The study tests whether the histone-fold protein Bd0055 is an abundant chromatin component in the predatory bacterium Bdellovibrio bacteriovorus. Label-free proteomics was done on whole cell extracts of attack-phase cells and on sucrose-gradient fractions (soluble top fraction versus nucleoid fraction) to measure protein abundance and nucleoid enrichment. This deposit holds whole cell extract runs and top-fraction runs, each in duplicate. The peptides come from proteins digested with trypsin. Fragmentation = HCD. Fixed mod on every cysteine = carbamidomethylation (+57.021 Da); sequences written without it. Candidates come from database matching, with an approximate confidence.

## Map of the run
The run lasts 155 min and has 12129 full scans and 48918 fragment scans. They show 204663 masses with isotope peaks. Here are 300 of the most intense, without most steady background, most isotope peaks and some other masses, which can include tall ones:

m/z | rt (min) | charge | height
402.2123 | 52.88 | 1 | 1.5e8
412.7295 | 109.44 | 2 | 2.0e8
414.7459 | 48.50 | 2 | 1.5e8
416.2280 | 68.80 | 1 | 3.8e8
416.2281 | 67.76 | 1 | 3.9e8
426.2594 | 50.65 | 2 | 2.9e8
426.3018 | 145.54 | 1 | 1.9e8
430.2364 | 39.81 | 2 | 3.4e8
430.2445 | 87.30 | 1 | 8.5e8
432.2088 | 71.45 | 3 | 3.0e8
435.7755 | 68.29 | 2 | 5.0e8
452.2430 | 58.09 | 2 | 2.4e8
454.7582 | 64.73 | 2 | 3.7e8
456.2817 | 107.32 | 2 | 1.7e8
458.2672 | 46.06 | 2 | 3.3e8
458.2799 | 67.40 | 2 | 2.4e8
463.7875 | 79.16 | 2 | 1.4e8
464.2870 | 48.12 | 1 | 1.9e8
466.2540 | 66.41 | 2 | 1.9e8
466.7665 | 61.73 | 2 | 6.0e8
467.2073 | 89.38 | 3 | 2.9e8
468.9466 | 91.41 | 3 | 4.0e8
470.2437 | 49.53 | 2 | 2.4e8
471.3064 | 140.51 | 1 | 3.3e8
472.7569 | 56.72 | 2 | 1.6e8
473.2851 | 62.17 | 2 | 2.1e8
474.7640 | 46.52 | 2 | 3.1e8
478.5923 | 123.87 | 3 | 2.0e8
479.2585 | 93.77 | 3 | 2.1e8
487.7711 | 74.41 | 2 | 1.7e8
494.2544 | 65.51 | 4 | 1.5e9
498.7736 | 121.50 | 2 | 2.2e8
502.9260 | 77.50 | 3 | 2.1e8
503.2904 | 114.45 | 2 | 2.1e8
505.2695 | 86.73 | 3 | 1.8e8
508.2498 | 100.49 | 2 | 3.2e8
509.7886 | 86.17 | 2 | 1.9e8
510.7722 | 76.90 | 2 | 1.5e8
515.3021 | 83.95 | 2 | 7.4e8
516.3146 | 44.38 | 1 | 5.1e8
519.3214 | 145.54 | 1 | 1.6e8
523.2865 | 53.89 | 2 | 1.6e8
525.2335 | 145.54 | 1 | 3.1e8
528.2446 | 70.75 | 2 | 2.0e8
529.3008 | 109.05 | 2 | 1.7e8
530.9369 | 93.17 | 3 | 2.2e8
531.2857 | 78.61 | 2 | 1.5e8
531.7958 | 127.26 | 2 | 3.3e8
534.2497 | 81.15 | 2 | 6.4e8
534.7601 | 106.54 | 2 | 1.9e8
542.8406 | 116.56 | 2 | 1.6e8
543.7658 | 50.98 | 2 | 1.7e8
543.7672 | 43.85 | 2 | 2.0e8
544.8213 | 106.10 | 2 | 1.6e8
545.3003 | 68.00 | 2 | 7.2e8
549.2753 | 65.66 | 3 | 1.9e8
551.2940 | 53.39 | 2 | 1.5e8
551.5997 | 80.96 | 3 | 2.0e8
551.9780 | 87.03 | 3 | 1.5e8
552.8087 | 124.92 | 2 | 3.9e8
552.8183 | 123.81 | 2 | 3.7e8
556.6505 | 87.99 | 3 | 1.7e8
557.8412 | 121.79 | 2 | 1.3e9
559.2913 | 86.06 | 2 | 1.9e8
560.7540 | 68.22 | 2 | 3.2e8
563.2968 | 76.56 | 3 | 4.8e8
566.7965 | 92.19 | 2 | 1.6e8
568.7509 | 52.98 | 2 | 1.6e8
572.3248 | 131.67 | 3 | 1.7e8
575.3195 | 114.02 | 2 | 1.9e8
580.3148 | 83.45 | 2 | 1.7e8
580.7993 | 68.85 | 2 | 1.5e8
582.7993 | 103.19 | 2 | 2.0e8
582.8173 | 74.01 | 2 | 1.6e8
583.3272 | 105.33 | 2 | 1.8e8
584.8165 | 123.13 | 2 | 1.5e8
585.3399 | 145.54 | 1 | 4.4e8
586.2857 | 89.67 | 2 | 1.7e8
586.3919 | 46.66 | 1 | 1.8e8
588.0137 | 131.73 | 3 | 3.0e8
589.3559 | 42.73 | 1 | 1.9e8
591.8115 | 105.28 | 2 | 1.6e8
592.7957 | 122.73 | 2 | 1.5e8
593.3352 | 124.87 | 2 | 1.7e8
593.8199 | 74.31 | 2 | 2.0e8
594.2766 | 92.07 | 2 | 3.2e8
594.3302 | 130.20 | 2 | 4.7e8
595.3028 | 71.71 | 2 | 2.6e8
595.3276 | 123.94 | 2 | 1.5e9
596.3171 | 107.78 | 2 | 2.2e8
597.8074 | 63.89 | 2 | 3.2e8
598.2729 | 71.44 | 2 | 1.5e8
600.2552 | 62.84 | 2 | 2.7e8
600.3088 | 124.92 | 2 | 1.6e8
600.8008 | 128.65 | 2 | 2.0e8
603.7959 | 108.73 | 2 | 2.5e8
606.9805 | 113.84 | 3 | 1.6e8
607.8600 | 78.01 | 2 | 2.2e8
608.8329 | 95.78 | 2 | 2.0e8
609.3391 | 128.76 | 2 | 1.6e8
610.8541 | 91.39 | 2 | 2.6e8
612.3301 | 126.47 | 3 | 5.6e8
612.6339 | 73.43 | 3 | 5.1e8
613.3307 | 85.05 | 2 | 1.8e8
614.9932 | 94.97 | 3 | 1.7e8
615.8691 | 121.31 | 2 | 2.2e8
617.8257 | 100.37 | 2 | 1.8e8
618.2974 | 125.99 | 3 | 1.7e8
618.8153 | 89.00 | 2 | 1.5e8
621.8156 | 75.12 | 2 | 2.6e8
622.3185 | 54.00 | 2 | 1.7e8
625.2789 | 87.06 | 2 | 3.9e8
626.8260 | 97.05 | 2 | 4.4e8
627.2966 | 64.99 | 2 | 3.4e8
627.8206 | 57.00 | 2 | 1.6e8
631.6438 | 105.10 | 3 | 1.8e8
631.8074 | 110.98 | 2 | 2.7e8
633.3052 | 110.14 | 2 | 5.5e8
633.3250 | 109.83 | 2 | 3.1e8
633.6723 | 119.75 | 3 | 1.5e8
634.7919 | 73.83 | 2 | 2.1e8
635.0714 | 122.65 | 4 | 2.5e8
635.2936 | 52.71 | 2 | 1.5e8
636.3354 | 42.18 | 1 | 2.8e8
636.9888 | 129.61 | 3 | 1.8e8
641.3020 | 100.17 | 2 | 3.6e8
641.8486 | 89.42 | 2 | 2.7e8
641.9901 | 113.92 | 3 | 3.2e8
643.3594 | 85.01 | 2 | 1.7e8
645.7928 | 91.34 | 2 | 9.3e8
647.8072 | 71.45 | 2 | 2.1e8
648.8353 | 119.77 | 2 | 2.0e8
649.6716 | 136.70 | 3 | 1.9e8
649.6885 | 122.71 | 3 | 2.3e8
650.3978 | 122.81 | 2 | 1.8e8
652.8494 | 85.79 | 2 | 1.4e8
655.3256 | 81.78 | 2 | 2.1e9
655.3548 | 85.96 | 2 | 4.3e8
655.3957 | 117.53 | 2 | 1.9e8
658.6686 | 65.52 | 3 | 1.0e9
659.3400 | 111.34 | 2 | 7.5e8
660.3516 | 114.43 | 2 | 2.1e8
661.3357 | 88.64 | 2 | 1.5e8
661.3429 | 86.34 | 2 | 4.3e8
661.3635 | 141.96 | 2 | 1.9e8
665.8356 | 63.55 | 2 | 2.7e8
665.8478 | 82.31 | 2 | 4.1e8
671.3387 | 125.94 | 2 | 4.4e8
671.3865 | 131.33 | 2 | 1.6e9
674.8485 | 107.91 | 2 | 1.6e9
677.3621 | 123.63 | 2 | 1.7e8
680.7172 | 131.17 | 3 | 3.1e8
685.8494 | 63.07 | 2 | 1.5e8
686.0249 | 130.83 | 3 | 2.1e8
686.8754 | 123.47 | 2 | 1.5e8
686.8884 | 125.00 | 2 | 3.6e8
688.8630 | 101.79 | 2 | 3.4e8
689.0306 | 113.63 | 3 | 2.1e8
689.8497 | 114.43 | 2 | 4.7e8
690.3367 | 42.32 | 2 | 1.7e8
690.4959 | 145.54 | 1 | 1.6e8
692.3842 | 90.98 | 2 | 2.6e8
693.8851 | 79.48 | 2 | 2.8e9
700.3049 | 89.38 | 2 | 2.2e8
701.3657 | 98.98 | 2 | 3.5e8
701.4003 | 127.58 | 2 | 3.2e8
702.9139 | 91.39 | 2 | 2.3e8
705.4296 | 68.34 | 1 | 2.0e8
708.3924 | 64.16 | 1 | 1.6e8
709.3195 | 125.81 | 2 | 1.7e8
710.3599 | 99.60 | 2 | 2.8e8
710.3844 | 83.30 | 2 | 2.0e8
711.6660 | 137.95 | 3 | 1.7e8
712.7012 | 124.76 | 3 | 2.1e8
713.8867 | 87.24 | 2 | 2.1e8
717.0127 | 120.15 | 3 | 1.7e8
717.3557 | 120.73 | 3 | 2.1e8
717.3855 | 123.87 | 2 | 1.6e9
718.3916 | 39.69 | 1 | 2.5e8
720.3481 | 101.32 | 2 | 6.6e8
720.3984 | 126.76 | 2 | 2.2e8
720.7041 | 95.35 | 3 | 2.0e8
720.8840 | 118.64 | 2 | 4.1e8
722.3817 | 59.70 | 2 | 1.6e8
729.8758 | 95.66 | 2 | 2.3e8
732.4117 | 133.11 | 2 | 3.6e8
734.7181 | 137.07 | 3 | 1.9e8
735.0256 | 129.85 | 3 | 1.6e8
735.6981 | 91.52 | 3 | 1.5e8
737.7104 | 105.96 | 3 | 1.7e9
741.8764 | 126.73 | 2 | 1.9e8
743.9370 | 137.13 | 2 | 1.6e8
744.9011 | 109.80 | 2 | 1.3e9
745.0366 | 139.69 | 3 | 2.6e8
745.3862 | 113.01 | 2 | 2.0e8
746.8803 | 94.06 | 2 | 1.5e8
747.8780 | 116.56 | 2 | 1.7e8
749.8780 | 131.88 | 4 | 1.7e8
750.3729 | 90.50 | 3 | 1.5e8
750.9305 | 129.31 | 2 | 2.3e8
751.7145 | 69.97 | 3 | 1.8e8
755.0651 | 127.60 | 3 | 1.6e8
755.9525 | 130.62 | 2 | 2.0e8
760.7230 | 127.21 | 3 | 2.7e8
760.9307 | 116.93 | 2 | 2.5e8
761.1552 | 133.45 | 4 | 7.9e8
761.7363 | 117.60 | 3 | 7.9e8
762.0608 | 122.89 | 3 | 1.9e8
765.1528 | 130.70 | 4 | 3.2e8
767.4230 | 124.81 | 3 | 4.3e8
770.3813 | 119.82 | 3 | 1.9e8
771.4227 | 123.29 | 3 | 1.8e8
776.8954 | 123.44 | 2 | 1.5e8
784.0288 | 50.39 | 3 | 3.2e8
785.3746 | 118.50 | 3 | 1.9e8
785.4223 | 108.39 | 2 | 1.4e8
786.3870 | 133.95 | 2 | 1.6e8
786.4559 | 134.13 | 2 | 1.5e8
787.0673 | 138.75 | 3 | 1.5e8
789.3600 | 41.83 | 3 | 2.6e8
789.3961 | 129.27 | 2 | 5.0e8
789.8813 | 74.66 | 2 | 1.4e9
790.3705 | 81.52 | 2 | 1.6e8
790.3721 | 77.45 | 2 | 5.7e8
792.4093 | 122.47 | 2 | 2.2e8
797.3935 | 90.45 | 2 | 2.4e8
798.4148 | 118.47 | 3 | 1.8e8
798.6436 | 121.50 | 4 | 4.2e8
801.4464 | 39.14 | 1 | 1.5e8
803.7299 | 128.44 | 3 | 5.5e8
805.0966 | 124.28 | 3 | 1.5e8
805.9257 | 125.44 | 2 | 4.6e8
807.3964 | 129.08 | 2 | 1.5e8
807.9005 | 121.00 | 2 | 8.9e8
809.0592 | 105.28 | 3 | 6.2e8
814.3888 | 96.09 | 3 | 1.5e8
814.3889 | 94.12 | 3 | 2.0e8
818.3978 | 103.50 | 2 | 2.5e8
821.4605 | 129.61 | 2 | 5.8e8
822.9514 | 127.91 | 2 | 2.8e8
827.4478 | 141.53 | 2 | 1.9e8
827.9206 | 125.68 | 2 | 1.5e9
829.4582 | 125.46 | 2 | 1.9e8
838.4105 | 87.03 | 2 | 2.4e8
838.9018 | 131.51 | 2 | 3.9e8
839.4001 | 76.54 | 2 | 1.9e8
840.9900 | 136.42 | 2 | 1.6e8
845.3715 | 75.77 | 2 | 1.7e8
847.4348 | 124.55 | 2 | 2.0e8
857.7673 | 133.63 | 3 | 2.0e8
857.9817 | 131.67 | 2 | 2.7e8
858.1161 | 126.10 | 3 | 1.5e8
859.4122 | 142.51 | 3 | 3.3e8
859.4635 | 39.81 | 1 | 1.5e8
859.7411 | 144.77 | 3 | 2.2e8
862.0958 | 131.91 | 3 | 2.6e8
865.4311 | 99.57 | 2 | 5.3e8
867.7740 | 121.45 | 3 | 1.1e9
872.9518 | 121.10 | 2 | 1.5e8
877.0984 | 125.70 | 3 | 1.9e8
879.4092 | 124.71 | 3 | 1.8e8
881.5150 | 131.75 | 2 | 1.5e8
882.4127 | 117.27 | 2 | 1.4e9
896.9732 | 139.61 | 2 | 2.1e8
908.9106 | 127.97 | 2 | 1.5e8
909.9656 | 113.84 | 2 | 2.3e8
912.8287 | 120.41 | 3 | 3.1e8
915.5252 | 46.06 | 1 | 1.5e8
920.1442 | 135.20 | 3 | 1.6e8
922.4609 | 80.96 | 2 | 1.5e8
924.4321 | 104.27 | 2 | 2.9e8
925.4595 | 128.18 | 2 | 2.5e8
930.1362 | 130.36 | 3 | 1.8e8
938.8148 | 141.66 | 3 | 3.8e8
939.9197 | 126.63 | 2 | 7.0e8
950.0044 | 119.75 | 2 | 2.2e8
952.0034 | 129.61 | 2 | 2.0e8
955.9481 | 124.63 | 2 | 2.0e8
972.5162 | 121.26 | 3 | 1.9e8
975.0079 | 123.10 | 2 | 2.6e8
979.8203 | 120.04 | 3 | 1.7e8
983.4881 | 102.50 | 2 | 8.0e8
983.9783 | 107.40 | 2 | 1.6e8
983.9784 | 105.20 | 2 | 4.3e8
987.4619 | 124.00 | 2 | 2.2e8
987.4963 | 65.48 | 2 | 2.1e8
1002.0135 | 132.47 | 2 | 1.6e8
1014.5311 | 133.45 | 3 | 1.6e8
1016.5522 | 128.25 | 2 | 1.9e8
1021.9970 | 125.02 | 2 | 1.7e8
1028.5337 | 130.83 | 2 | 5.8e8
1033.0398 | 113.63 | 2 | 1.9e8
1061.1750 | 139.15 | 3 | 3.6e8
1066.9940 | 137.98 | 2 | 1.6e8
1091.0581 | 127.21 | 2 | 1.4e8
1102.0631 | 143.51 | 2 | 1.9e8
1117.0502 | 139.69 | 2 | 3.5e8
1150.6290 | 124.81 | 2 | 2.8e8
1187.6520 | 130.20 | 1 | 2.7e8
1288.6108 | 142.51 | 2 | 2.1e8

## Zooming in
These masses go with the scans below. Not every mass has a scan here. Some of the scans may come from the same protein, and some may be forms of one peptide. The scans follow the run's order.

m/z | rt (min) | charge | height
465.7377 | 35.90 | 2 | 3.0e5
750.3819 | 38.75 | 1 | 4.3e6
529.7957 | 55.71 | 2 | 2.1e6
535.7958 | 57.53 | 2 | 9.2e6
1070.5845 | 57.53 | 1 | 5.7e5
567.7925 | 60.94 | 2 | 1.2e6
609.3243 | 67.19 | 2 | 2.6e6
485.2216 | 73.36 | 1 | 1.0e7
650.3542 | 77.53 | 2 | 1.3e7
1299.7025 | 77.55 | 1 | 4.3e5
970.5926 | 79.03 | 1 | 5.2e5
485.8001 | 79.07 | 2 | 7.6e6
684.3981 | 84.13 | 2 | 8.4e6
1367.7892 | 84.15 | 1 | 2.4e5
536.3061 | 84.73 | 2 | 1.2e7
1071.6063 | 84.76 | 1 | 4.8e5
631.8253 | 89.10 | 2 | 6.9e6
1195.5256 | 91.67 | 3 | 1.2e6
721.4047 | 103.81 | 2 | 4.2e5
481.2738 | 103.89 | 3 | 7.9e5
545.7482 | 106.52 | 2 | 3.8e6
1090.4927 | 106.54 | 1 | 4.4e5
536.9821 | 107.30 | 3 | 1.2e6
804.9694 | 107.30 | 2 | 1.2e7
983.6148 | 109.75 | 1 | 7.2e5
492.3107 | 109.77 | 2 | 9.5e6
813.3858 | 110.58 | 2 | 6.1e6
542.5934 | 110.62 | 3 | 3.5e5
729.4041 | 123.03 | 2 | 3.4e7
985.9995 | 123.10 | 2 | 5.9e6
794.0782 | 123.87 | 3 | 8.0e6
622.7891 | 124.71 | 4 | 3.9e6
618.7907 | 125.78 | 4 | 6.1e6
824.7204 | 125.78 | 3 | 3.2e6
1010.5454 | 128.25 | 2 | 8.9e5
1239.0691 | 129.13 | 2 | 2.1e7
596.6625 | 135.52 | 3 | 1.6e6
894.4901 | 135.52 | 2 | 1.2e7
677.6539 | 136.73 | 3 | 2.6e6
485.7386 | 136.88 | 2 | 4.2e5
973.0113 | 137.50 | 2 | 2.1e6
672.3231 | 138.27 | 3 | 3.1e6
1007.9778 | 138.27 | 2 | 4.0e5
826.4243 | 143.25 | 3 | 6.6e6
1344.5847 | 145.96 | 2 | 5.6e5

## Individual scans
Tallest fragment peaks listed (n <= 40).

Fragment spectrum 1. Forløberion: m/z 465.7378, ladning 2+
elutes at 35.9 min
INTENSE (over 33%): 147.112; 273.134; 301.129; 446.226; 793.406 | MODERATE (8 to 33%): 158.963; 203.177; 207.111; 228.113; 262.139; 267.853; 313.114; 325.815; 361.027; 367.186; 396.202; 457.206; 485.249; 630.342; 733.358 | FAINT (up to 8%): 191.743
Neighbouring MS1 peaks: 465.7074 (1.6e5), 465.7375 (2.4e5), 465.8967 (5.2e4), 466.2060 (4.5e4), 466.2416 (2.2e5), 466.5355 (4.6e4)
Fragment annotation: 446.226: y4, 273.134: a2, 301.129: b2, 147.112: y1, 793.406: y7, 396.202: b3-H2O, 630.342: y6, 485.249: b4, 262.139: y2
Top candidate: HYLAPSDK
P(correct): 99%
Competing matches: -
Protein: Acyl-coenzyme A dehydrogenase (fadE, Q8X7R2, Escherichia coli)

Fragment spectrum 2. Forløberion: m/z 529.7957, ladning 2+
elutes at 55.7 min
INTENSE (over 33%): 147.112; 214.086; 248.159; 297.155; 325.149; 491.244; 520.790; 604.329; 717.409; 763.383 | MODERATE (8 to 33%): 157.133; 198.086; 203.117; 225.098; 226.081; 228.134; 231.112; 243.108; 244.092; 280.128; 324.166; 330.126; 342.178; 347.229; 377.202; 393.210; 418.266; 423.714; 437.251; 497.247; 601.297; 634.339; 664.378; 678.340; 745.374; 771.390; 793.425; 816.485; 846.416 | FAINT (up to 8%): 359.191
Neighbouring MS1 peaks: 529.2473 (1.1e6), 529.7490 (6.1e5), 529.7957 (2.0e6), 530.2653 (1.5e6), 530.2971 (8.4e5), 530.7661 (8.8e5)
Fragment annotation: 604.329: y5, 717.409: y6, 520.790: p-H2O(2+), 147.112: y1, 325.149: b3-NH3, 324.166: b3-H2O, 437.251: b4-H2O, 342.178: b3, 228.134: b2, 347.229: y3
Top candidate: LNNIQESIK
P(correct): 70%
Competing matches: QNVSIDLAAK (10%)
Protein: Uncharacterized protein (LMANV2_120048, A0AAQ1SM51, Leptospira interrogans), if the peptide is right

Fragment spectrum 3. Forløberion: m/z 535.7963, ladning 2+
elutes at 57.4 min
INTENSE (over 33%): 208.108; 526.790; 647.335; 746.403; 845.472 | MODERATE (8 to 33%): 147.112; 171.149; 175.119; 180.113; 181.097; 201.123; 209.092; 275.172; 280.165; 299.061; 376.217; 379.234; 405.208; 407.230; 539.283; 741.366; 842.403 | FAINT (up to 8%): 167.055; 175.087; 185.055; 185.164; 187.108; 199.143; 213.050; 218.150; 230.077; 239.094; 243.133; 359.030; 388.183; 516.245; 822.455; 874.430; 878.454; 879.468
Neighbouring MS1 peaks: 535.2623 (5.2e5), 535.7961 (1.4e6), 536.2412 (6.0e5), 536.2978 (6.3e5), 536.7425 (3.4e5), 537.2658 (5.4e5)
Fragment annotation: 526.790: p-H2O(2+), 647.335: y5, 845.472: y7, 208.108: b2-H2O, 746.403: y6, 175.119: y1, 405.208: y3, 171.149: int(VV-CO), 407.230: b4-NH3, 209.092: b2-NH3, 516.245: y4-H2O, 878.454: b8-H2O, 243.133: int(IE), 388.183: y3-NH3, 199.143: int(VV)
Top candidate: QPVVIETER
P(correct): 99%
Competing matches: -
Protein: Probable periplasmic serine endoprotease DegP-like (algY, Q6MJH7)

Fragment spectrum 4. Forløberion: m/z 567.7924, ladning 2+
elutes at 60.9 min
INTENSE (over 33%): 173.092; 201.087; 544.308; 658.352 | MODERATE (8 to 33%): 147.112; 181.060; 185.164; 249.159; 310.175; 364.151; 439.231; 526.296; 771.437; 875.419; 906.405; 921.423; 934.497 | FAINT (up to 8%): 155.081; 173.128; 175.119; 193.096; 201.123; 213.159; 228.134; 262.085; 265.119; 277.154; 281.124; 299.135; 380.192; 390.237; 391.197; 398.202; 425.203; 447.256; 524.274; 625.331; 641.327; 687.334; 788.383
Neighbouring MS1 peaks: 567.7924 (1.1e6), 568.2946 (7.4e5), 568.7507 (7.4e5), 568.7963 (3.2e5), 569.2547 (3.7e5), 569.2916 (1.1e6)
Fragment annotation: 544.308: y6, 658.352: y7, 201.087: b2, 173.092: a2, 771.437: y8, 934.497: y9, 249.159: int(YL-CO), 364.151: b3, 147.112: y1, 526.296: y6-H2O, 299.135: int(PGGS), 155.081: int(PG), 398.202: int(PGGSV), 277.154: int(YL), 390.237: y4, 641.327: y7-NH3, 447.256: y5, 228.134: int(LN), 391.197: int(YLN)
Top candidate: AEYLNPGGSVK
P(correct): 99%
Competing matches: -
Protein: CysM protein (cysM, Q6MM94)
Probably co-isolated: NM(+15.99)STYVDYK/2 at m/z 568.75, with 262.085: b2, 310.175: y2, 425.203: y3, 524.274: y4, 687.334: y5, 788.383: y6, 875.419: y7

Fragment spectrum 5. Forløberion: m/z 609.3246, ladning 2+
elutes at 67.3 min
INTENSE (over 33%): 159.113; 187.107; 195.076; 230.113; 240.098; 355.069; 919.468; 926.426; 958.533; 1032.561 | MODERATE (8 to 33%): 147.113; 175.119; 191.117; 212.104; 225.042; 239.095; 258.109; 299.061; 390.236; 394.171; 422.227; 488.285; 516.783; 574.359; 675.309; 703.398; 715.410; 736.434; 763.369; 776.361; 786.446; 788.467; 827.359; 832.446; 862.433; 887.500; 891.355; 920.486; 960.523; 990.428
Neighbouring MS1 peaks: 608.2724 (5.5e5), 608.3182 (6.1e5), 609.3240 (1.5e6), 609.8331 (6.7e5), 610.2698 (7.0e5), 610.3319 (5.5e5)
Fragment annotation: nothing assigned
Top candidate: none found

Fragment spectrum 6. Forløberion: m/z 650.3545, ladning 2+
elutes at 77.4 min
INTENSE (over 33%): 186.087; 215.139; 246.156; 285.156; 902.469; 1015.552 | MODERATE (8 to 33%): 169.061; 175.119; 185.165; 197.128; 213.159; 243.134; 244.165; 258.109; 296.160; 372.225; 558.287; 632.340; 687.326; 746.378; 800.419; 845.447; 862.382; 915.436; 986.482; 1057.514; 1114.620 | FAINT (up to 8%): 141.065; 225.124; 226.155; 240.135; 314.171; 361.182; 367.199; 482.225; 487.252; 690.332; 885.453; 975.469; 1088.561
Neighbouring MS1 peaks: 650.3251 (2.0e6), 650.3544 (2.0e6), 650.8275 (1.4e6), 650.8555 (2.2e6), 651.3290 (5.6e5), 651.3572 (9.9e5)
Fragment annotation: 902.469: y9, 186.087: b2, 1015.552: y10, 285.156: b3, 246.156: y2, 746.378: y7, 169.061: b2-NH3, 845.447: y8, 1114.620: y11, 213.159: int(VI), 632.340: y6, 185.165: int(VI-CO), 175.119: y1, 361.182: y3
Top candidate: GQVIGVNSAIDAR
P(correct): 99%
Competing matches: -
Protein: Probable periplasmic serine endoprotease DegP-like (algY, Q6MJH7)

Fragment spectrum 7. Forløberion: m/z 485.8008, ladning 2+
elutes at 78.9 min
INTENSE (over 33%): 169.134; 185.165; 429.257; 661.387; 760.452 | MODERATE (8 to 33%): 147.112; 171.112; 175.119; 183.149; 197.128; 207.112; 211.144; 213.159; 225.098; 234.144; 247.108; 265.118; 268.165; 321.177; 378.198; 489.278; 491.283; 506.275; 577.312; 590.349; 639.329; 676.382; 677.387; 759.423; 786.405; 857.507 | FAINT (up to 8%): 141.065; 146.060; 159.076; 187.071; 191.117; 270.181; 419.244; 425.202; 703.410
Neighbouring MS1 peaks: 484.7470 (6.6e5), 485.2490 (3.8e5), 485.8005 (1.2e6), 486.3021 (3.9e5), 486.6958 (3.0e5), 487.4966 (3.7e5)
Fragment annotation: 661.387: y7, 760.452: y8, 429.257: y9(2+), 169.134: int(PV-CO), 185.165: int(VL-CO), 197.128: int(PV), 590.349: y6, 491.283: y5, 378.198: y4, 211.144: b2, 857.507: y9, 183.149: a2, 268.165: int(PVA), 147.112: y1, 171.112: int(VA), 213.159: int(VL), 234.144: y2, 321.177: y3, 270.181: int(VAV)
Top candidate: LPVAVLGSSK
P(correct): 99%
Competing matches: -
Protein: Probable periplasmic serine endoprotease DegP-like (algY, Q6MJH7)
Probably co-isolated: EYVASLMR/2 at m/z 484.75, with 175.119: y1, 419.244: y3, 506.275: y4, 577.312: y5, 676.382: y6

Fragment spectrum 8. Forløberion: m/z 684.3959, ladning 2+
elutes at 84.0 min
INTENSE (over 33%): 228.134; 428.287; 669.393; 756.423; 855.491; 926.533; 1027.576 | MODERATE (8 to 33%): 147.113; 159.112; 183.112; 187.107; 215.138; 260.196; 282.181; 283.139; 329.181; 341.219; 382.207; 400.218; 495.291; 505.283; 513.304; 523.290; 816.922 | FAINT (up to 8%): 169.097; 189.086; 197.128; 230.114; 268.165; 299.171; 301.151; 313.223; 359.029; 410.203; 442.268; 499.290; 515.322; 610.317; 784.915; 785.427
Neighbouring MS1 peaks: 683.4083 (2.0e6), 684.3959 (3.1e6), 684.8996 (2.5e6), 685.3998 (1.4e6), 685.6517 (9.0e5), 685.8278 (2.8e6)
Fragment annotation: 669.393: y7, 756.423: y8, 228.134: b3, 1027.576: y11, 428.287: y4, 855.491: y9, 926.533: y10, 495.291: b6-H2O, 159.112: int(VS-CO), 147.113: y1, 523.290: int(PGSPAL), 215.138: int(IT), 282.181: int(PAL), 513.304: b6, 341.219: b4, 187.107: int(VS), 260.196: y2, 505.283: y11-H2O(2+), 169.097: int(PA), 410.203: int(PGSPA), 515.322: y5, 313.223: y3-H2O, 442.268: b5, 197.128: int(IT-H2O)
Top candidate: GAVITAVSPGSPALK
P(correct): 99%
Competing matches: -
Protein: Probable periplasmic serine endoprotease DegP-like (algY, Q6MJH7)

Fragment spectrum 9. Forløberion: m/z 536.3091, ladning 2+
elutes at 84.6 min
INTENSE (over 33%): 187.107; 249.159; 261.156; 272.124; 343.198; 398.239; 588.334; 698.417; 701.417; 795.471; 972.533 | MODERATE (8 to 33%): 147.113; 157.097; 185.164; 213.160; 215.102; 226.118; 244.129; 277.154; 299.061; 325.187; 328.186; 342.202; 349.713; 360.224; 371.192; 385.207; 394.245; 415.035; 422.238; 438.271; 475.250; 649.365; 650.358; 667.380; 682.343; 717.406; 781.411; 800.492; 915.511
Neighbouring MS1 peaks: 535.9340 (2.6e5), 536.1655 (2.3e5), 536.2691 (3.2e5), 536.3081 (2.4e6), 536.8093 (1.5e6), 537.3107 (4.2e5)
Fragment annotation: 272.124: b3, 701.417: y6, 588.334: y5, 261.156: y2, 972.533: y9, 343.198: y3-NH3, 187.107: int(DV-CO), 475.250: y4, 360.224: y3, 157.097: b2, 385.207: int(GDVI), 147.113: y1, 342.202: int(ILD), 244.129: a3, 915.511: y8, 800.492: y7, 328.186: int(DVI), 371.192: b4, 215.102: int(DV), 185.164: int(VI-CO), 213.160: int(VI)
Top candidate: VGDVILDVNK
P(correct): 90%
Competing matches: -
Protein: Probable periplasmic serine endoprotease DegP-like (algY, Q6MJH7)

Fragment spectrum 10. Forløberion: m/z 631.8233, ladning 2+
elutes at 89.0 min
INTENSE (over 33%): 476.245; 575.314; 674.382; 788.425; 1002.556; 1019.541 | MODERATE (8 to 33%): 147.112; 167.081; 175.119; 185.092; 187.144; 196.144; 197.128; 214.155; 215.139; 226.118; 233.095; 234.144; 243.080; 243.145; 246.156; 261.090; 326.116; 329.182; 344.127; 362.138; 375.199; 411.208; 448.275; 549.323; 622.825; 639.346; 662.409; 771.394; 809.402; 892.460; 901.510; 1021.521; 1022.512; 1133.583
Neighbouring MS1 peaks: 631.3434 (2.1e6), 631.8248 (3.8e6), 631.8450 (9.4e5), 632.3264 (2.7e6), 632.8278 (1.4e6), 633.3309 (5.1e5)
Fragment annotation: 788.425: y7, 575.314: y5, 476.245: y4, 674.382: y6, 1002.556: y9, 233.095: a2, 901.510: y8, 344.127: b3-H2O, 197.128: int(TL-H2O), 175.119: y1, 622.825: p-H2O(2+), 187.144: int(TL-CO), 261.090: b2, 771.394: y7-NH3, 375.199: y3, 215.139: int(TL), 362.138: b3, 243.080: b2-H2O, 329.182: y6-NH3(2+)
Top candidate: EMTLNVVTAER
P(correct): 99%
Competing matches: -
Protein: Probable periplasmic serine endoprotease DegP-like (algY, Q6MJH7)

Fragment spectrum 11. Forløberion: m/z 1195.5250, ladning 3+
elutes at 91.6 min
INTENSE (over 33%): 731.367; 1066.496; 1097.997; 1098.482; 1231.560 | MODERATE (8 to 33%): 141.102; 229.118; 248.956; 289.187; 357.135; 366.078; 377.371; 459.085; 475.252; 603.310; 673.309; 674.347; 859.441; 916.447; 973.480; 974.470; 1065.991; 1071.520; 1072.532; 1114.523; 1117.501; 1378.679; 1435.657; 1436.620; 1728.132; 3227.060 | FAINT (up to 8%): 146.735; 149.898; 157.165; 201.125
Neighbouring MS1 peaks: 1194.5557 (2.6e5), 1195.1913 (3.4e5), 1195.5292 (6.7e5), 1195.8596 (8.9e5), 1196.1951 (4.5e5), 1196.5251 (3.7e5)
Fragment annotation: nothing assigned
Top candidate: no confident match

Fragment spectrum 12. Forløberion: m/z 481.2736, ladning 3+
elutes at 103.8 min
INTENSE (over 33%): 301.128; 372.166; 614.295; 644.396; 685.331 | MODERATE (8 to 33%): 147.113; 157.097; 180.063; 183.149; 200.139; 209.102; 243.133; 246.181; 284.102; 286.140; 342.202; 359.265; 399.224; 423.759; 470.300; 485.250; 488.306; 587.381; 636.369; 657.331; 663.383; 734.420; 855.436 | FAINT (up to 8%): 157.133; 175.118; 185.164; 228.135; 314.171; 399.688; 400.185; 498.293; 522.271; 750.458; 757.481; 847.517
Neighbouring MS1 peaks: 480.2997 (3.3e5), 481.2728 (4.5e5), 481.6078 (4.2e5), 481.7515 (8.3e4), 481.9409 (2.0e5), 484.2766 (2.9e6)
Fragment annotation: 644.396: y6, 685.331: b6, 372.166: b3, 301.128: b2, 614.295: b5, 286.140: int(GVE), 399.224: int(LGVE), 488.306: y4, 147.113: y1, 246.181: y2, 157.097: int(GV), 485.250: b4, 359.265: y3, 243.133: int(LE), 855.436: b8, 657.331: a6, 342.202: int(VEL), 587.381: y5, 470.300: y4-H2O, 209.102: int(HA), 757.481: y7, 314.171: int(ALE)
Top candidate: YHALEALGVELVK
P(correct): 99%
Competing matches: -
Protein: CysM protein (cysM, Q6MM94)

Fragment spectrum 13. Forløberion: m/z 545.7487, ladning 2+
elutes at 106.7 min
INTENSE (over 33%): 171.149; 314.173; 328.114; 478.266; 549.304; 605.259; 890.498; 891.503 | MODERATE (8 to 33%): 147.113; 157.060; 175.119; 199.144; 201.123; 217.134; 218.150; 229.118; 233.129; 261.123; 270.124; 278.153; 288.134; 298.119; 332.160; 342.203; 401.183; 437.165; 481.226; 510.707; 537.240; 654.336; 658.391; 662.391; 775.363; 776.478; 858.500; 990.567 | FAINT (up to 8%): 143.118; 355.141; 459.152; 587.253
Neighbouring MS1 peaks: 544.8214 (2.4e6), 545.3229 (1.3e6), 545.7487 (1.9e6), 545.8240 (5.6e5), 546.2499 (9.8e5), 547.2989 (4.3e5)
Fragment annotation: 605.259: y5, 328.114: int(PDD), 481.226: y8(2+), 278.153: y2, 298.119: b2-H2O, 147.113: y1, 775.363: y7, 288.134: a2, 261.123: y2-NH3, 355.141: b3-H2O, 587.253: y5-H2O, 459.152: int(PDDM)
Top candidate: EWGLPDDMK
P(correct): 99%
Competing matches: -
Protein: Probable periplasmic serine endoprotease DegP-like (algY, Q6MJH7)
Probably co-isolated: VVDLLAPYAK/2 at m/z 544.82, with 199.144: b2, 218.150: y2, 314.173: b3, 478.266: y4, 549.304: y5, 662.391: y6, 890.498: y8

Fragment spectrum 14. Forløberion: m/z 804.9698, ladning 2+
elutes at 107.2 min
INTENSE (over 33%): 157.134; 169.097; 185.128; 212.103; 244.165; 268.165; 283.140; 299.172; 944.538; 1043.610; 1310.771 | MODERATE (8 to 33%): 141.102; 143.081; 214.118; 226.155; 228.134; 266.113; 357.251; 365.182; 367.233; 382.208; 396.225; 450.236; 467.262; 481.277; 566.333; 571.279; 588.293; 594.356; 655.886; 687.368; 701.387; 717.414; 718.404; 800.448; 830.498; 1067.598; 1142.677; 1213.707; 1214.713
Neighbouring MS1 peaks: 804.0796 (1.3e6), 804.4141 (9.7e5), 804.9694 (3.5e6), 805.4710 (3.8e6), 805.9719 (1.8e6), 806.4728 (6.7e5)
Fragment annotation: 244.165: y2, 1043.610: y10, 157.134: a2, 944.538: y9, 185.128: b2, 169.097: int(PA), 1310.771: y13, 212.103: int(NP), 268.165: int(PAV), 283.140: int(NPA), 299.172: b3, 717.414: y7, 1142.677: y11, 382.208: int(NPAV), 655.886: y13(2+), 481.277: int(PAVVN), 214.118: int(VN), 830.498: y8, 226.155: y2-H2O, 141.102: int(PA-CO), 1214.713: y12+i, 450.236: b5-NH3, 1213.707: y12, 357.251: y3, 467.262: b5, 566.333: b6, 228.134: int(IN), 367.233: int(PAVV), 396.225: b4
Top candidate: AINPAVVNISTTAIPK
P(correct): 99%
Competing matches: -
Protein: Probable periplasmic serine endoprotease DegP-like (algY, Q6MJH7)

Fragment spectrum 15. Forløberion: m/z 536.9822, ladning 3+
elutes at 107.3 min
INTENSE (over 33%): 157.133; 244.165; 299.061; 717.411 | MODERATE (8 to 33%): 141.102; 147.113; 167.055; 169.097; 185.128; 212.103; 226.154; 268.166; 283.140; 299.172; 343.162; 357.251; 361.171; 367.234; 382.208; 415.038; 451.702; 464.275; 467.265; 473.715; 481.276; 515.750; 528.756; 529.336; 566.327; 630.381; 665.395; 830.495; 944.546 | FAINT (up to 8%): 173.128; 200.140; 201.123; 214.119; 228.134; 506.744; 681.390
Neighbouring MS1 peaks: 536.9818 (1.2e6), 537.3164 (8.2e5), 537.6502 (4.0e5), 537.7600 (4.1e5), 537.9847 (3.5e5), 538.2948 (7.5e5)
Same neutral mass as scan 14, in a different charge state and at about the same time. Shared peaks include that scan's b3, b5, b6, y2, y3, y7, y8 and y9.
Fragment annotation: 244.165: y2, 157.133: a2, 717.411: y7, 185.128: b2, 630.381: y6, 361.171: int(STTA), 830.495: y8, 226.154: y2-H2O, 283.140: int(NPA), 212.103: int(NP), 382.208: int(NPAV), 268.166: int(PAV), 566.327: b6, 169.097: int(PA), 147.113: y1, 299.172: b3, 481.276: int(PAVVN), 367.234: int(PAVV), 944.546: y9, 529.336: y5, 467.265: b5, 665.395: b7, 357.251: y3, 141.102: int(PA-CO), 200.140: int(IN-CO), 201.123: int(IS), 228.134: int(IN), 214.119: int(VN), 173.128: int(IS-CO)
Top candidate: AINPAVVNISTTAIPK
P(correct): 99%
Competing matches: -
Protein: Probable periplasmic serine endoprotease DegP-like (algY, Q6MJH7)

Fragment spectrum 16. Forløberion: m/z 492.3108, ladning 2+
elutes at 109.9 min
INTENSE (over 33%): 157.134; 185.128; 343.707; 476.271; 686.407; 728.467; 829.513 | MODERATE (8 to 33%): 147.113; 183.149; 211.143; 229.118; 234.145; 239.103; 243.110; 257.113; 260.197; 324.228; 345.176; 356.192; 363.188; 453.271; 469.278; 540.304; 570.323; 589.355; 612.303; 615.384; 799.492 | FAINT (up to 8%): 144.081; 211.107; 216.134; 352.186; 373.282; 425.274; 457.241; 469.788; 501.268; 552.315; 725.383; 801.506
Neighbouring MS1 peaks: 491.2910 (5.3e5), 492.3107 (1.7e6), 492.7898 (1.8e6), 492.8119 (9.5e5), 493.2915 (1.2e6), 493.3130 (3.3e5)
Fragment annotation: 686.407: y6, 157.134: a2, 185.128: b2, 476.271: y4, 343.707: y6(2+), 799.492: y7, 234.145: y2, 211.143: int(LP), 183.149: int(LP-CO), 453.271: int(PILE), 147.113: y1, 324.228: int(ILP), 589.355: y5, 363.188: y3, 345.176: y3-H2O, 540.304: int(PILES), 216.134: y2-H2O
Top candidate: AILPILESK
P(correct): 99%
Competing matches: -
Protein: Probable periplasmic serine endoprotease DegP-like (algY, Q6MJH7)

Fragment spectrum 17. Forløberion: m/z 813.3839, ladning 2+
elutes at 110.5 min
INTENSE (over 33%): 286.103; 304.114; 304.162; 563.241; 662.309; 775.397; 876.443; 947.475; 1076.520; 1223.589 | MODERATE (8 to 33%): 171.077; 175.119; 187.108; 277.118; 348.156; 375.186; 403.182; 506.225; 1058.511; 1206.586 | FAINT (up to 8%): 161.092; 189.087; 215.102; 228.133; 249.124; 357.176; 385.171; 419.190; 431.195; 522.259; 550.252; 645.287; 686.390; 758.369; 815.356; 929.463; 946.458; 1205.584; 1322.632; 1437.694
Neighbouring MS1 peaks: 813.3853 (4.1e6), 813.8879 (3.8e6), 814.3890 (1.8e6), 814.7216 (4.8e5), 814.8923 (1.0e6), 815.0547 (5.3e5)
Fragment annotation: 1223.589: y11, 947.475: y9, 304.114: b3, 1076.520: y10, 563.241: y5, 662.309: y6, 304.162: y2, 876.443: y8, 286.103: b3-H2O, 775.397: y7, 403.182: b4, 375.186: a4, 171.077: b2-H2O, 175.119: y1, 187.108: int(DV-CO), 277.118: int(FE), 506.225: y4, 1058.511: y10-H2O, 348.156: int(FEA), 1437.694: y13, 385.171: b4-H2O, 1205.584: y11-H2O, 189.087: b2, 522.259: a5, 758.369: y7-NH3, 645.287: y6-NH3, 419.190: y3, 550.252: b5, 215.102: int(DV), 946.458: b9-H2O, 161.092: a2, 929.463: y9-H2O, 249.124: int(FE-CO)
Top candidate: STDVFEATLVGSDER
P(correct): 99%
Competing matches: -
Protein: Probable periplasmic serine endoprotease DegP-like (algY, Q6MJH7)

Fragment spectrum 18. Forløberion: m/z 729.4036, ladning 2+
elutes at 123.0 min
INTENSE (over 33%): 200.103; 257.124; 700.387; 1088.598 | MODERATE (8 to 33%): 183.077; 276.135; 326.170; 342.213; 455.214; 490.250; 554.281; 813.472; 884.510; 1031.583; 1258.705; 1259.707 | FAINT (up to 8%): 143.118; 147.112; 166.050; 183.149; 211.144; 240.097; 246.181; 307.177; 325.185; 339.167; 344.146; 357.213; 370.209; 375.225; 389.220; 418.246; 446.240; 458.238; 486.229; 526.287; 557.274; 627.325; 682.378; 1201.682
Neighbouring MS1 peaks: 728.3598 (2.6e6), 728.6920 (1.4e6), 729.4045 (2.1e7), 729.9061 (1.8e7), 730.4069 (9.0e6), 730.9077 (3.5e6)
Fragment annotation: 700.387: y6, 257.124: b3, 1088.598: y10, 200.103: b2, 455.214: int(PIDE), 884.510: y8, 813.472: y7, 183.077: b2-NH3, 1259.707: y12+i, 1258.705: y12, 342.213: a4, 554.281: int(PIDEV), 490.250: y4, 1031.583: y9, 326.170: int(PID), 276.135: int(GFA), 240.097: b3-NH3, 557.274: b6-NH3, 246.181: y2, 1201.682: y11, 357.213: y3-H2O, 147.112: y1, 183.149: int(IP-CO), 211.144: int(IP), 682.378: y6-H2O, 370.209: b4, 344.146: int(DEV), 375.225: y3, 627.325: b7-H2O, 389.220: int(IGFA)
Top candidate: AQGIGFAIPIDEVK
P(correct): 99%
Competing matches: -
Protein: Probable periplasmic serine endoprotease DegP-like (algY, Q6MJH7)

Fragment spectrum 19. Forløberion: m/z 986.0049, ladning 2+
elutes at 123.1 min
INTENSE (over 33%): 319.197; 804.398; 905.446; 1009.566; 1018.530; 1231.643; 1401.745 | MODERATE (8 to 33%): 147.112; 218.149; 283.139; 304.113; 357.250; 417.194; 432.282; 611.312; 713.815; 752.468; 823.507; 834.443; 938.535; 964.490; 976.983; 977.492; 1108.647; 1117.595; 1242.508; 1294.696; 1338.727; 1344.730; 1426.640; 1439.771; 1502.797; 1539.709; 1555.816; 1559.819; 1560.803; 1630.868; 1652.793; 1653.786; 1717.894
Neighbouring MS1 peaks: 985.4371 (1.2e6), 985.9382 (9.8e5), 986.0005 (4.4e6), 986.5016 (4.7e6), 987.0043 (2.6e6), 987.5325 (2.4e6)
Fragment annotation: 1009.566: y10, 977.492: p-NH3(2+), 357.250: y3, 1108.647: y11, 1294.696: y13, 823.507: y8, 147.112: y1, 752.468: y7, 1653.786: y16-NH3+i, 938.535: y9, 417.194: b4, 283.139: int(GQP), 1652.793: y16-NH3
Top candidate: TSLDLM(+15.99)DAVADAPIGQPIK
P(correct): 99%
Competing matches: -
Protein: Probable periplasmic serine endoprotease DegP-like (algY, Q6MJH7)

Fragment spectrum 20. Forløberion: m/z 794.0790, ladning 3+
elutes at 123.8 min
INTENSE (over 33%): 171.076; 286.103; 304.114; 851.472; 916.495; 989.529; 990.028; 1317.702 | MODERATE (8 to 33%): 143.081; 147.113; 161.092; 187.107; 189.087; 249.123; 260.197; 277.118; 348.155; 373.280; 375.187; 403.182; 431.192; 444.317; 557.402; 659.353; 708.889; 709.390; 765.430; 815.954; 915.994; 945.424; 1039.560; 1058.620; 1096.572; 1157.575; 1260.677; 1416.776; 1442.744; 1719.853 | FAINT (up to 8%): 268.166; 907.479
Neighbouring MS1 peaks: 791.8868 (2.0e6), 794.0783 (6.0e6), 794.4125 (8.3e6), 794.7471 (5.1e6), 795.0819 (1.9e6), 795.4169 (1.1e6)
Compared with scan 17, this peptide measures about 754.46 Da heavier. Shared peaks include scan 17's b2, b3 and b4. Shifted by that mass: that scan's y2 to 1058.620 (y9 here), y4 to 1260.677 (y11 here), y5 to 1317.702 (y12 here), y6 to 1416.776 (y13 here).
Fragment annotation: 304.114: b3, 990.028: y18(2+)+i, 286.103: b3-H2O, 989.529: y18(2+), 916.495: y17(2+)+i, 851.472: y16(2+), 1317.702: y12, 171.076: b2-H2O, 915.994: y17(2+), 260.197: y2, 815.954: y15(2+), 147.113: y1, 375.187: a4, 189.087: b2, 1416.776: y13, 277.118: int(FE), 403.182: b4, 161.092: a2, 709.390: y13(2+)+i, 708.889: y13(2+), 659.353: y12(2+), 765.430: y14(2+), 1096.572: y20(2+), 557.402: y5, 249.123: int(FE-CO), 348.155: int(FEA), 373.280: y3, 1058.620: y9, 444.317: y4, 1260.677: y11, 907.479: y17-NH3(2+)
Top candidate: STDVFEATLVGSDERTDIALIK
P(correct): 99%
Competing matches: -
Protein: Probable periplasmic serine endoprotease DegP-like (algY, Q6MJH7)

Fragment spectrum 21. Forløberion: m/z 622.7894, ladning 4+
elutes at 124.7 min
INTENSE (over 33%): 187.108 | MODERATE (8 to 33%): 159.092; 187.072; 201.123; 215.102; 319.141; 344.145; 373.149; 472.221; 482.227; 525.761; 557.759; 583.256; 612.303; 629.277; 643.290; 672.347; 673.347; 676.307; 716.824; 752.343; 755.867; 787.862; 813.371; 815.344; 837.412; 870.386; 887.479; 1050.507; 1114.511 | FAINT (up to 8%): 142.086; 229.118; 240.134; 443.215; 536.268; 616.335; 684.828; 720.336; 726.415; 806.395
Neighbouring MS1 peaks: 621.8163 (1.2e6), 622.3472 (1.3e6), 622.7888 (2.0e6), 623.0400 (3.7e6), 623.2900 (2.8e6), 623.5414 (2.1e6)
Fragment annotation: 187.108: a2, 215.102: b2, 159.092: imm W, 557.759: y10(2+), 787.862: y15(2+), 643.290: y12(2+), 344.145: b3, 716.824: y13(2+), 1114.511: y10, 752.343: y14(2+), 1050.507: y10-CH4SO, 201.123: int(VE-CO), 676.307: y6, 870.386: y8, 373.149: int(GEW), 187.072: int(GE), 525.761: y10-CH4SO(2+), 755.867: y15-CH4SO(2+), 629.277: b6, 482.227: y4, 472.221: int(VGEW), 319.141: int(FGN), 813.371: y7, 684.828: y13-CH4SO(2+), 806.395: y8-CH4SO, 229.118: int(VE), 443.215: b4
Top candidate: DVEVGEWVAAFGNPFGHGHSM(+15.99)TK
P(correct): 99%
Competing matches: -
Protein: Probable periplasmic serine endoprotease DegP-like (algY, Q6MJH7)

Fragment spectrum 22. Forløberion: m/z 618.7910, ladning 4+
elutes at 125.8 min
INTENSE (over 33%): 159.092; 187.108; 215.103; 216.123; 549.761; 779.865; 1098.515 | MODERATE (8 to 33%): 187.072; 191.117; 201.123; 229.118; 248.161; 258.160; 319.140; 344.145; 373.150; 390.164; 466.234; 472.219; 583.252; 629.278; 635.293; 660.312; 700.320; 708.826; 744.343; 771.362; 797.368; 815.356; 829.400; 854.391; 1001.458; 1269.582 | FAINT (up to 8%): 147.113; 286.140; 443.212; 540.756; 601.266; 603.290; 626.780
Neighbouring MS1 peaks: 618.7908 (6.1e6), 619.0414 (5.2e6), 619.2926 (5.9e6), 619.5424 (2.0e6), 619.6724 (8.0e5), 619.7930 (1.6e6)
Relative to scan 21, this peptide measures about 15.99 Da lighter. Shared peaks include that scan's b2, b3, b4 and b6. Moved by the same mass: scan 21's y4 to 466.234, y6 to 660.312, y7 to 797.368, y8 to 854.391, y10 to 1098.515.
Fragment annotation: 187.108: a2, 1098.515: y10, 215.103: b2, 549.761: y10(2+), 779.865: y15(2+), 159.092: imm W, 344.145: b3, 708.826: y13(2+), 744.343: y14(2+), 854.391: y8, 635.293: y12(2+), 815.356: b7, 629.278: b6, 660.312: y6, 187.072: int(GE), 373.150: int(GEW), 201.123: int(VE-CO), 797.368: y7, 248.161: y2, 829.400: y16(2+), 466.234: y4, 1269.582: y12, 700.320: y13-NH3(2+), 1001.458: y9, 319.140: int(FGN), 229.118: int(VE), 472.219: int(VGEW), 540.756: y10-H2O(2+), 147.113: y1, 603.290: y5, 286.140: int(EVG), 443.212: b4, 626.780: y12-NH3(2+)
Top candidate: DVEVGEWVAAFGNPFGHGHSMTK
P(correct): 99%
Competing matches: -
Protein: Probable periplasmic serine endoprotease DegP-like (algY, Q6MJH7)

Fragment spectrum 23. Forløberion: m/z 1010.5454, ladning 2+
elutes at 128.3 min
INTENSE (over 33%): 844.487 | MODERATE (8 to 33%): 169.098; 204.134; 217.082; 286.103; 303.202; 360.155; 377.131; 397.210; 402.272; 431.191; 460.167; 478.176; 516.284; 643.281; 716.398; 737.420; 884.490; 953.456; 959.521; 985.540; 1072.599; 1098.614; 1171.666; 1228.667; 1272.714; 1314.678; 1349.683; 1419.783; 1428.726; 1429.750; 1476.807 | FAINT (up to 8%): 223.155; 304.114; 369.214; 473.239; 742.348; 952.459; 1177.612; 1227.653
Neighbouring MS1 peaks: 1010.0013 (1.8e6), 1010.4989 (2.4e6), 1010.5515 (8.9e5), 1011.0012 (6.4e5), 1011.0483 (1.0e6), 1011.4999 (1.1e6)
Fragment annotation: 844.487: y7, 1272.714: y11, 360.155: int(PFD), 1476.807: y13, 431.191: b4, 1072.599: y9, 1419.783: y12, 1171.666: y10, 959.521: y8, 169.098: b2, 473.239: int(PFDL)
Top candidate: APFDLGFTVIDPTTELRK
P(correct): 99%
Competing matches: -
Protein: Probable periplasmic serine endoprotease DegP-like (algY, Q6MJH7)
Probably co-isolated: SSSDTLNSELTFSTFVVGK/2 at m/z 1010.00, with 204.134: y2, 303.202: y3, 377.131: b4, 402.272: y4, 478.176: b5, 737.420: y7, 884.490: y8, 985.540: y9, 1098.614: y10, 1227.653: y11, 1428.726: y13

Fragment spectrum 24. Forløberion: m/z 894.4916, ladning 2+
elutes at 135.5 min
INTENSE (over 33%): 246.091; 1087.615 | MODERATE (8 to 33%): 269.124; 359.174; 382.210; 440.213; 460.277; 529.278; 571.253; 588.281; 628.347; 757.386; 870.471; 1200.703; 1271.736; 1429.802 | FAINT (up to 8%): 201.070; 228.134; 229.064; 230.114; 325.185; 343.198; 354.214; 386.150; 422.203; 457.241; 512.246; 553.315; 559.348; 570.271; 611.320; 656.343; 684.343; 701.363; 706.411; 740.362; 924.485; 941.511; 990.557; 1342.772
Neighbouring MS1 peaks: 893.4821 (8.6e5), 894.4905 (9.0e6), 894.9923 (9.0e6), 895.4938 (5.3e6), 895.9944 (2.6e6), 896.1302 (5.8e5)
Fragment annotation: 1087.615: y10, 246.091: b2, 1200.703: y11, 1271.736: y12, 359.174: b3, 588.281: b6, 571.253: b6-NH3, 269.124: int(PGN), 529.278: int(PGNLF), 628.347: int(PGNLFV), 382.210: int(LPGN), 1429.802: y14, 460.277: y4, 559.348: y5, 684.343: b7-NH3, 706.411: y6, 1342.772: y13, 343.198: int(LSAA), 230.114: int(SAA), 228.134: int(NL), 570.271: b6-H2O, 229.064: b2-NH3, 990.557: y9, 701.363: b7
Top candidate: MNLSAALPGNLFVELAK
P(correct): 99%
Competing matches: -
Protein: Probable periplasmic serine endoprotease DegP-like (algY, Q6MJH7)

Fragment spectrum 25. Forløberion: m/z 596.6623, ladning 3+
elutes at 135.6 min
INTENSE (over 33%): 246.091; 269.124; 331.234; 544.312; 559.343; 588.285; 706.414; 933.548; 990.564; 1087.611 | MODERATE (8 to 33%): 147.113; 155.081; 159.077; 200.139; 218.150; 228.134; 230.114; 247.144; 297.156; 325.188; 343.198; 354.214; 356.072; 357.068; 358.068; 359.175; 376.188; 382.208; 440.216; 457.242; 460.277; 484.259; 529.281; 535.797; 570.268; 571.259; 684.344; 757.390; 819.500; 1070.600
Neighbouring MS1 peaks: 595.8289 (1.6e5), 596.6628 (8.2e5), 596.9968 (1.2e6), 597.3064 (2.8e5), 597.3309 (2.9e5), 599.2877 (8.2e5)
Same neutral mass as scan 24, at another charge and at about the same time. The peaks in common include that scan's b2, b3, b6, y4, y5, y6, y9 and y10.
Fragment annotation: 706.414: y6, 1087.611: y10, 559.343: y5, 269.124: int(PGN), 246.091: b2, 990.564: y9, 544.312: y10(2+), 331.234: y3, 588.285: b6, 933.548: y8, 571.259: b6-NH3, 460.277: y4, 218.150: y2, 359.175: b3, 230.114: int(SAA), 376.188: int(FVE), 535.797: y10-NH3(2+), 382.208: int(LPGN), 819.500: y7, 570.268: b6-H2O, 155.081: int(PG), 343.198: int(LSAA), 147.113: y1, 684.344: b7-NH3, 200.139: y2-H2O, 529.281: int(PGNLF), 247.144: int(FV), 228.134: int(NL), 159.077: int(SA)
Top candidate: MNLSAALPGNLFVELAK
P(correct): 99%
Competing matches: -
Protein: Probable periplasmic serine endoprotease DegP-like (algY, Q6MJH7)

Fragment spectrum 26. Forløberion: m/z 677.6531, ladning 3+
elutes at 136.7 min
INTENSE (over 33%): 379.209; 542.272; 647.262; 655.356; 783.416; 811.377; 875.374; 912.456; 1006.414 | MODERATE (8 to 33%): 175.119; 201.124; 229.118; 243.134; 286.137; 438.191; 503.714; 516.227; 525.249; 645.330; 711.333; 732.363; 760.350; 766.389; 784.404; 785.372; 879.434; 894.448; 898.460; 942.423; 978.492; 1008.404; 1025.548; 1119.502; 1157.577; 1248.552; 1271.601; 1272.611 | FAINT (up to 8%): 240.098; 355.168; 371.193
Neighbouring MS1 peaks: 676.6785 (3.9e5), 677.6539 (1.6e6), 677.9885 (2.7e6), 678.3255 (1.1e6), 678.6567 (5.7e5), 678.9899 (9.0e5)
Fragment annotation: 875.374: b7, 542.272: y4, 912.456: y7, 1006.414: b8, 783.416: y6, 655.356: y5, 379.209: y3, 647.262: b5, 811.377: b7-CH4SO, 175.119: y1, 438.191: b7(2+), 1025.548: y8, 229.118: int(LD), 766.389: y6-NH3, 201.124: int(LD-CO), 286.137: b2-H2O, 942.423: b8-CH4SO, 894.448: y7-H2O, 243.134: int(LE), 760.350: b6, 516.227: b4, 1119.502: b9, 1248.552: b10, 525.249: y4-NH3, 1272.611: y10+i, 503.714: b8(2+), 1271.601: y10, 371.193: int(LEQ)
Top candidate: M(+15.99)RDPMLDMLEQLYGFR
P(correct): 75%
Competing matches: MRDPM(+15.99)LDMLEQLYGFR (20%)
Protein: Probable periplasmic serine endoprotease DegP-like (algY, Q6MJH7)

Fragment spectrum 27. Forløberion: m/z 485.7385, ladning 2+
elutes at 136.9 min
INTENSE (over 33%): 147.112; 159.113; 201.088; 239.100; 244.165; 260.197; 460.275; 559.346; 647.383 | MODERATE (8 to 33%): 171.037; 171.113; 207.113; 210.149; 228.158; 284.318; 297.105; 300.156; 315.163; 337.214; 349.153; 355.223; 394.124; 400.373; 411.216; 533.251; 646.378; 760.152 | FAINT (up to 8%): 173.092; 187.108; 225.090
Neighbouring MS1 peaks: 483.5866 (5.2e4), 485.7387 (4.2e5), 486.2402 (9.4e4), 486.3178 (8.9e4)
Fragment annotation: nothing assigned
Top candidate: unknown

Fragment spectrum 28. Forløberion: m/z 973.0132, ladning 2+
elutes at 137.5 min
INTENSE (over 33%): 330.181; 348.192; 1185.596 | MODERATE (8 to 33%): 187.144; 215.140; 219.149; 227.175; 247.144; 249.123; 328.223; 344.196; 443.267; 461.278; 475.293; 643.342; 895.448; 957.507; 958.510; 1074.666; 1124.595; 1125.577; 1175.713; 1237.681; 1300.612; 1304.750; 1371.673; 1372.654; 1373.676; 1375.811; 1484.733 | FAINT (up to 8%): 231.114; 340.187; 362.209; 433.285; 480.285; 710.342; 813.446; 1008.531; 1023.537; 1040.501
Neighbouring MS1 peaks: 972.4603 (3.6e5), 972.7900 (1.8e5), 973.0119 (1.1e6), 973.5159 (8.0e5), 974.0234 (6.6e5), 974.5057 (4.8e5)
Fragment annotation: 1185.596: y11, 330.181: b3-H2O, 348.192: b3, 1371.673: y13, 1300.612: y12, 247.144: b2, 443.267: b4-H2O, 215.140: int(TL), 219.149: a2, 187.144: int(TL-CO), 1484.733: y14, 344.196: int(FTL-H2O), 643.342: y5, 461.278: b4, 328.223: int(TLL), 958.510: y9+i, 475.293: int(FTLL), 957.507: y9, 227.175: int(LL), 249.123: int(FT), 480.285: y4, 231.114: int(FT-H2O), 362.209: int(FTL), 813.446: y7
Top candidate: VFTLLADPMGSGLYSFVK
P(correct): 99%
Competing matches: -
Protein: CysM protein (cysM, Q6MM94)

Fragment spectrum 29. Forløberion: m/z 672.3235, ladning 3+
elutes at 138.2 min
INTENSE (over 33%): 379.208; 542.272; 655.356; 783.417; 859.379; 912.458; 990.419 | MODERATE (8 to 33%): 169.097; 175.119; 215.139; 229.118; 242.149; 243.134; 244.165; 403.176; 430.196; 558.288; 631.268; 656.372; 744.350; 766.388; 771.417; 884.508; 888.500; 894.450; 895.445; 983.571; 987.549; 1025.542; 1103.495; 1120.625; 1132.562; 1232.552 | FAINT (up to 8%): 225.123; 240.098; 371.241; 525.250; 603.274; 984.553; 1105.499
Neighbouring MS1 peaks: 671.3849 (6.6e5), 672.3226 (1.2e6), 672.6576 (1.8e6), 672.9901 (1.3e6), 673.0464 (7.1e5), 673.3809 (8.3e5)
Fragment annotation: 859.379: b7, 542.272: y4, 912.458: y7, 990.419: b8, 655.356: y5, 783.417: y6, 379.208: y3, 631.268: b5, 175.119: y1, 1025.542: y8, 242.149: int(QL), 243.134: int(LE), 766.388: y6-NH3, 1103.495: b9, 229.118: int(LD), 403.176: b3, 430.196: b7(2+), 1232.552: b10, 215.139: int(LE-CO), 894.450: y7-H2O, 744.350: b6, 225.123: int(LE-H2O), 525.250: y4-NH3, 603.274: a5
Top candidate: MRDPMLDMLEQLYGFR
P(correct): 99%
Competing matches: -
Protein: Probable periplasmic serine endoprotease DegP-like (algY, Q6MJH7)

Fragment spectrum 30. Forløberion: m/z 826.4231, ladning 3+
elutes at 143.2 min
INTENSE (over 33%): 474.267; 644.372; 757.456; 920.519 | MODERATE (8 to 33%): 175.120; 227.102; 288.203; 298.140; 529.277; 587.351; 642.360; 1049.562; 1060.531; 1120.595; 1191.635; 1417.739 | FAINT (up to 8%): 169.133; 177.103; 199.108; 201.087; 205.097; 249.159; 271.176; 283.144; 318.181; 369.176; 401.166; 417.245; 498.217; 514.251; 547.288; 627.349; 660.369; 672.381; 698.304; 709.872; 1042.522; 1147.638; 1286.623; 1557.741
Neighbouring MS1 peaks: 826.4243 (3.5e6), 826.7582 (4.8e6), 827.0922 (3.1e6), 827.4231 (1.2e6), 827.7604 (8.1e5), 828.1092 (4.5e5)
Fragment annotation: 644.372: y6, 757.456: y7, 474.267: y4, 920.519: y8, 1049.562: y9, 288.203: y2, 1120.595: y10, 227.102: int(PE), 587.351: y5, 1060.531: b11, 529.277: b6-H2O, 1417.739: y13, 298.140: int(PEA), 642.360: b7-H2O, 1191.635: y11, 175.120: y1, 201.087: int(EA), 660.369: b7, 1042.522: b11-H2O, 498.217: int(PEAAE), 1557.741: b16, 547.288: b6, 177.103: a2, 1286.623: b13, 205.097: b2, 417.245: y3, 318.181: b3, 199.108: int(PE-CO), 401.166: int(GDLD), 627.349: y6-NH3, 271.176: y2-NH3, 369.176: int(PEAA)
Top candidate: GFLGTALGDLDPEAAEYLGLGELR
P(correct): 99%
Competing matches: -
Protein: Probable periplasmic serine endoprotease DegP-like (algY, Q6MJH7)

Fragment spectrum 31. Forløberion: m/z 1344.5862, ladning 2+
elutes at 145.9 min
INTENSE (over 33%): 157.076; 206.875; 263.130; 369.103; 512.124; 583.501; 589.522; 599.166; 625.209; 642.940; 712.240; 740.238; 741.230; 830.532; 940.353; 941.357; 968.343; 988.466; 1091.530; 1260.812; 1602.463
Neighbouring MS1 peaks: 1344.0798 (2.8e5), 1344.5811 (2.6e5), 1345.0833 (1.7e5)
Fragment annotation: nothing assigned
Top candidate: unknown

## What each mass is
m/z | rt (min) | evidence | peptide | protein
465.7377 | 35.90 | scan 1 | HYLAPSDK | fadE
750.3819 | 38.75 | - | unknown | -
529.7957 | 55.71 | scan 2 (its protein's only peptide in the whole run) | LNNIQESIK (uncertain) | Uncharacterized protein (A0AAQ1SM51), if the peptide is right (rests on one peptide)
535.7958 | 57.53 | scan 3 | QPVVIETER | algY
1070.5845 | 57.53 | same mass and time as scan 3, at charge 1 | QPVVIETER | algY
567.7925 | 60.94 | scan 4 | AEYLNPGGSVK | cysM
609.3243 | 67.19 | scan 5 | unknown | -
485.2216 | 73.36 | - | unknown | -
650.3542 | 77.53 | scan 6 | GQVIGVNSAIDAR | algY
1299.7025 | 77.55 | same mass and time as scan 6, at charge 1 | GQVIGVNSAIDAR | algY
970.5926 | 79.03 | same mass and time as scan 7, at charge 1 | LPVAVLGSSK | algY
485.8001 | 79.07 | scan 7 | LPVAVLGSSK | algY
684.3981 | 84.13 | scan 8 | GAVITAVSPGSPALK | algY
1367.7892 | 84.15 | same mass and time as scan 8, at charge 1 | GAVITAVSPGSPALK | algY
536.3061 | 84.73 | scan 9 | VGDVILDVNK | algY
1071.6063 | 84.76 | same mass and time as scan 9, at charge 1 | VGDVILDVNK | algY
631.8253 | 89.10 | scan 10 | EMTLNVVTAER | algY
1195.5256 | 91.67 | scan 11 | unknown | -
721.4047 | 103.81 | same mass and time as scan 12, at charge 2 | YHALEALGVELVK | cysM
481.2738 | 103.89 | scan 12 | YHALEALGVELVK | cysM
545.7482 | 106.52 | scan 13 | EWGLPDDMK | algY
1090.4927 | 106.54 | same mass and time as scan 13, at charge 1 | EWGLPDDMK | algY
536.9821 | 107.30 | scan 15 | AINPAVVNISTTAIPK | algY
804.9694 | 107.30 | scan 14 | AINPAVVNISTTAIPK | algY
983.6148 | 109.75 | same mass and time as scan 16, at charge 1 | AILPILESK | algY
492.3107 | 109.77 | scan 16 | AILPILESK | algY
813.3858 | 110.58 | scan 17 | STDVFEATLVGSDER | algY
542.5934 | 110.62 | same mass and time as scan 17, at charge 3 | STDVFEATLVGSDER | algY
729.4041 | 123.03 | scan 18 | AQGIGFAIPIDEVK | algY
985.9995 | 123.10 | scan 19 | TSLDLM(+15.99)DAVADAPIGQPIK | algY
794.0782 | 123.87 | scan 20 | STDVFEATLVGSDERTDIALIK | algY
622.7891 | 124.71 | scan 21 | DVEVGEWVAAFGNPFGHGHSM(+15.99)TK | algY
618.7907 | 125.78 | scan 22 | DVEVGEWVAAFGNPFGHGHSMTK | algY
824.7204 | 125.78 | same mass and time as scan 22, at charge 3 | DVEVGEWVAAFGNPFGHGHSMTK | algY
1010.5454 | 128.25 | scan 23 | APFDLGFTVIDPTTELRK | algY
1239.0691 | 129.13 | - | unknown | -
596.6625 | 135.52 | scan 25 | MNLSAALPGNLFVELAK | algY
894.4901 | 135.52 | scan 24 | MNLSAALPGNLFVELAK | algY
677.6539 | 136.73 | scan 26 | M(+15.99)RDPMLDMLEQLYGFR (site uncertain) | algY
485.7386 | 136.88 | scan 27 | unknown | -
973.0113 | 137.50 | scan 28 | VFTLLADPMGSGLYSFVK | cysM
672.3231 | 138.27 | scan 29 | MRDPMLDMLEQLYGFR | algY
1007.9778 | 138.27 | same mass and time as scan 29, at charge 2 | MRDPMLDMLEQLYGFR | algY
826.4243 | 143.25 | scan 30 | GFLGTALGDLDPEAAEYLGLGELR | algY
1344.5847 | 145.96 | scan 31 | unknown | -

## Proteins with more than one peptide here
- Scans 3, 6, 7, 8, 9, 10, 13, 14, 15, 16, 17, 18, 19, 20, 21, 22, 23, 24, 25, 26, 29 and 30: 18 peptides of Probable periplasmic serine endoprotease DegP-like (algY, Q6MJH7). These scans cover residues 31-63, 68-83, 132-153, 160-192, 231-266, 272-310, 329-347, 356-366, 385-420 and 431-440 of its 474 residues.
- Scans 4, 12 and 28: 3 peptides of CysM protein (cysM, Q6MM94). These scans cover residues 33-43, 102-114 and 198-215 of its 329 residues.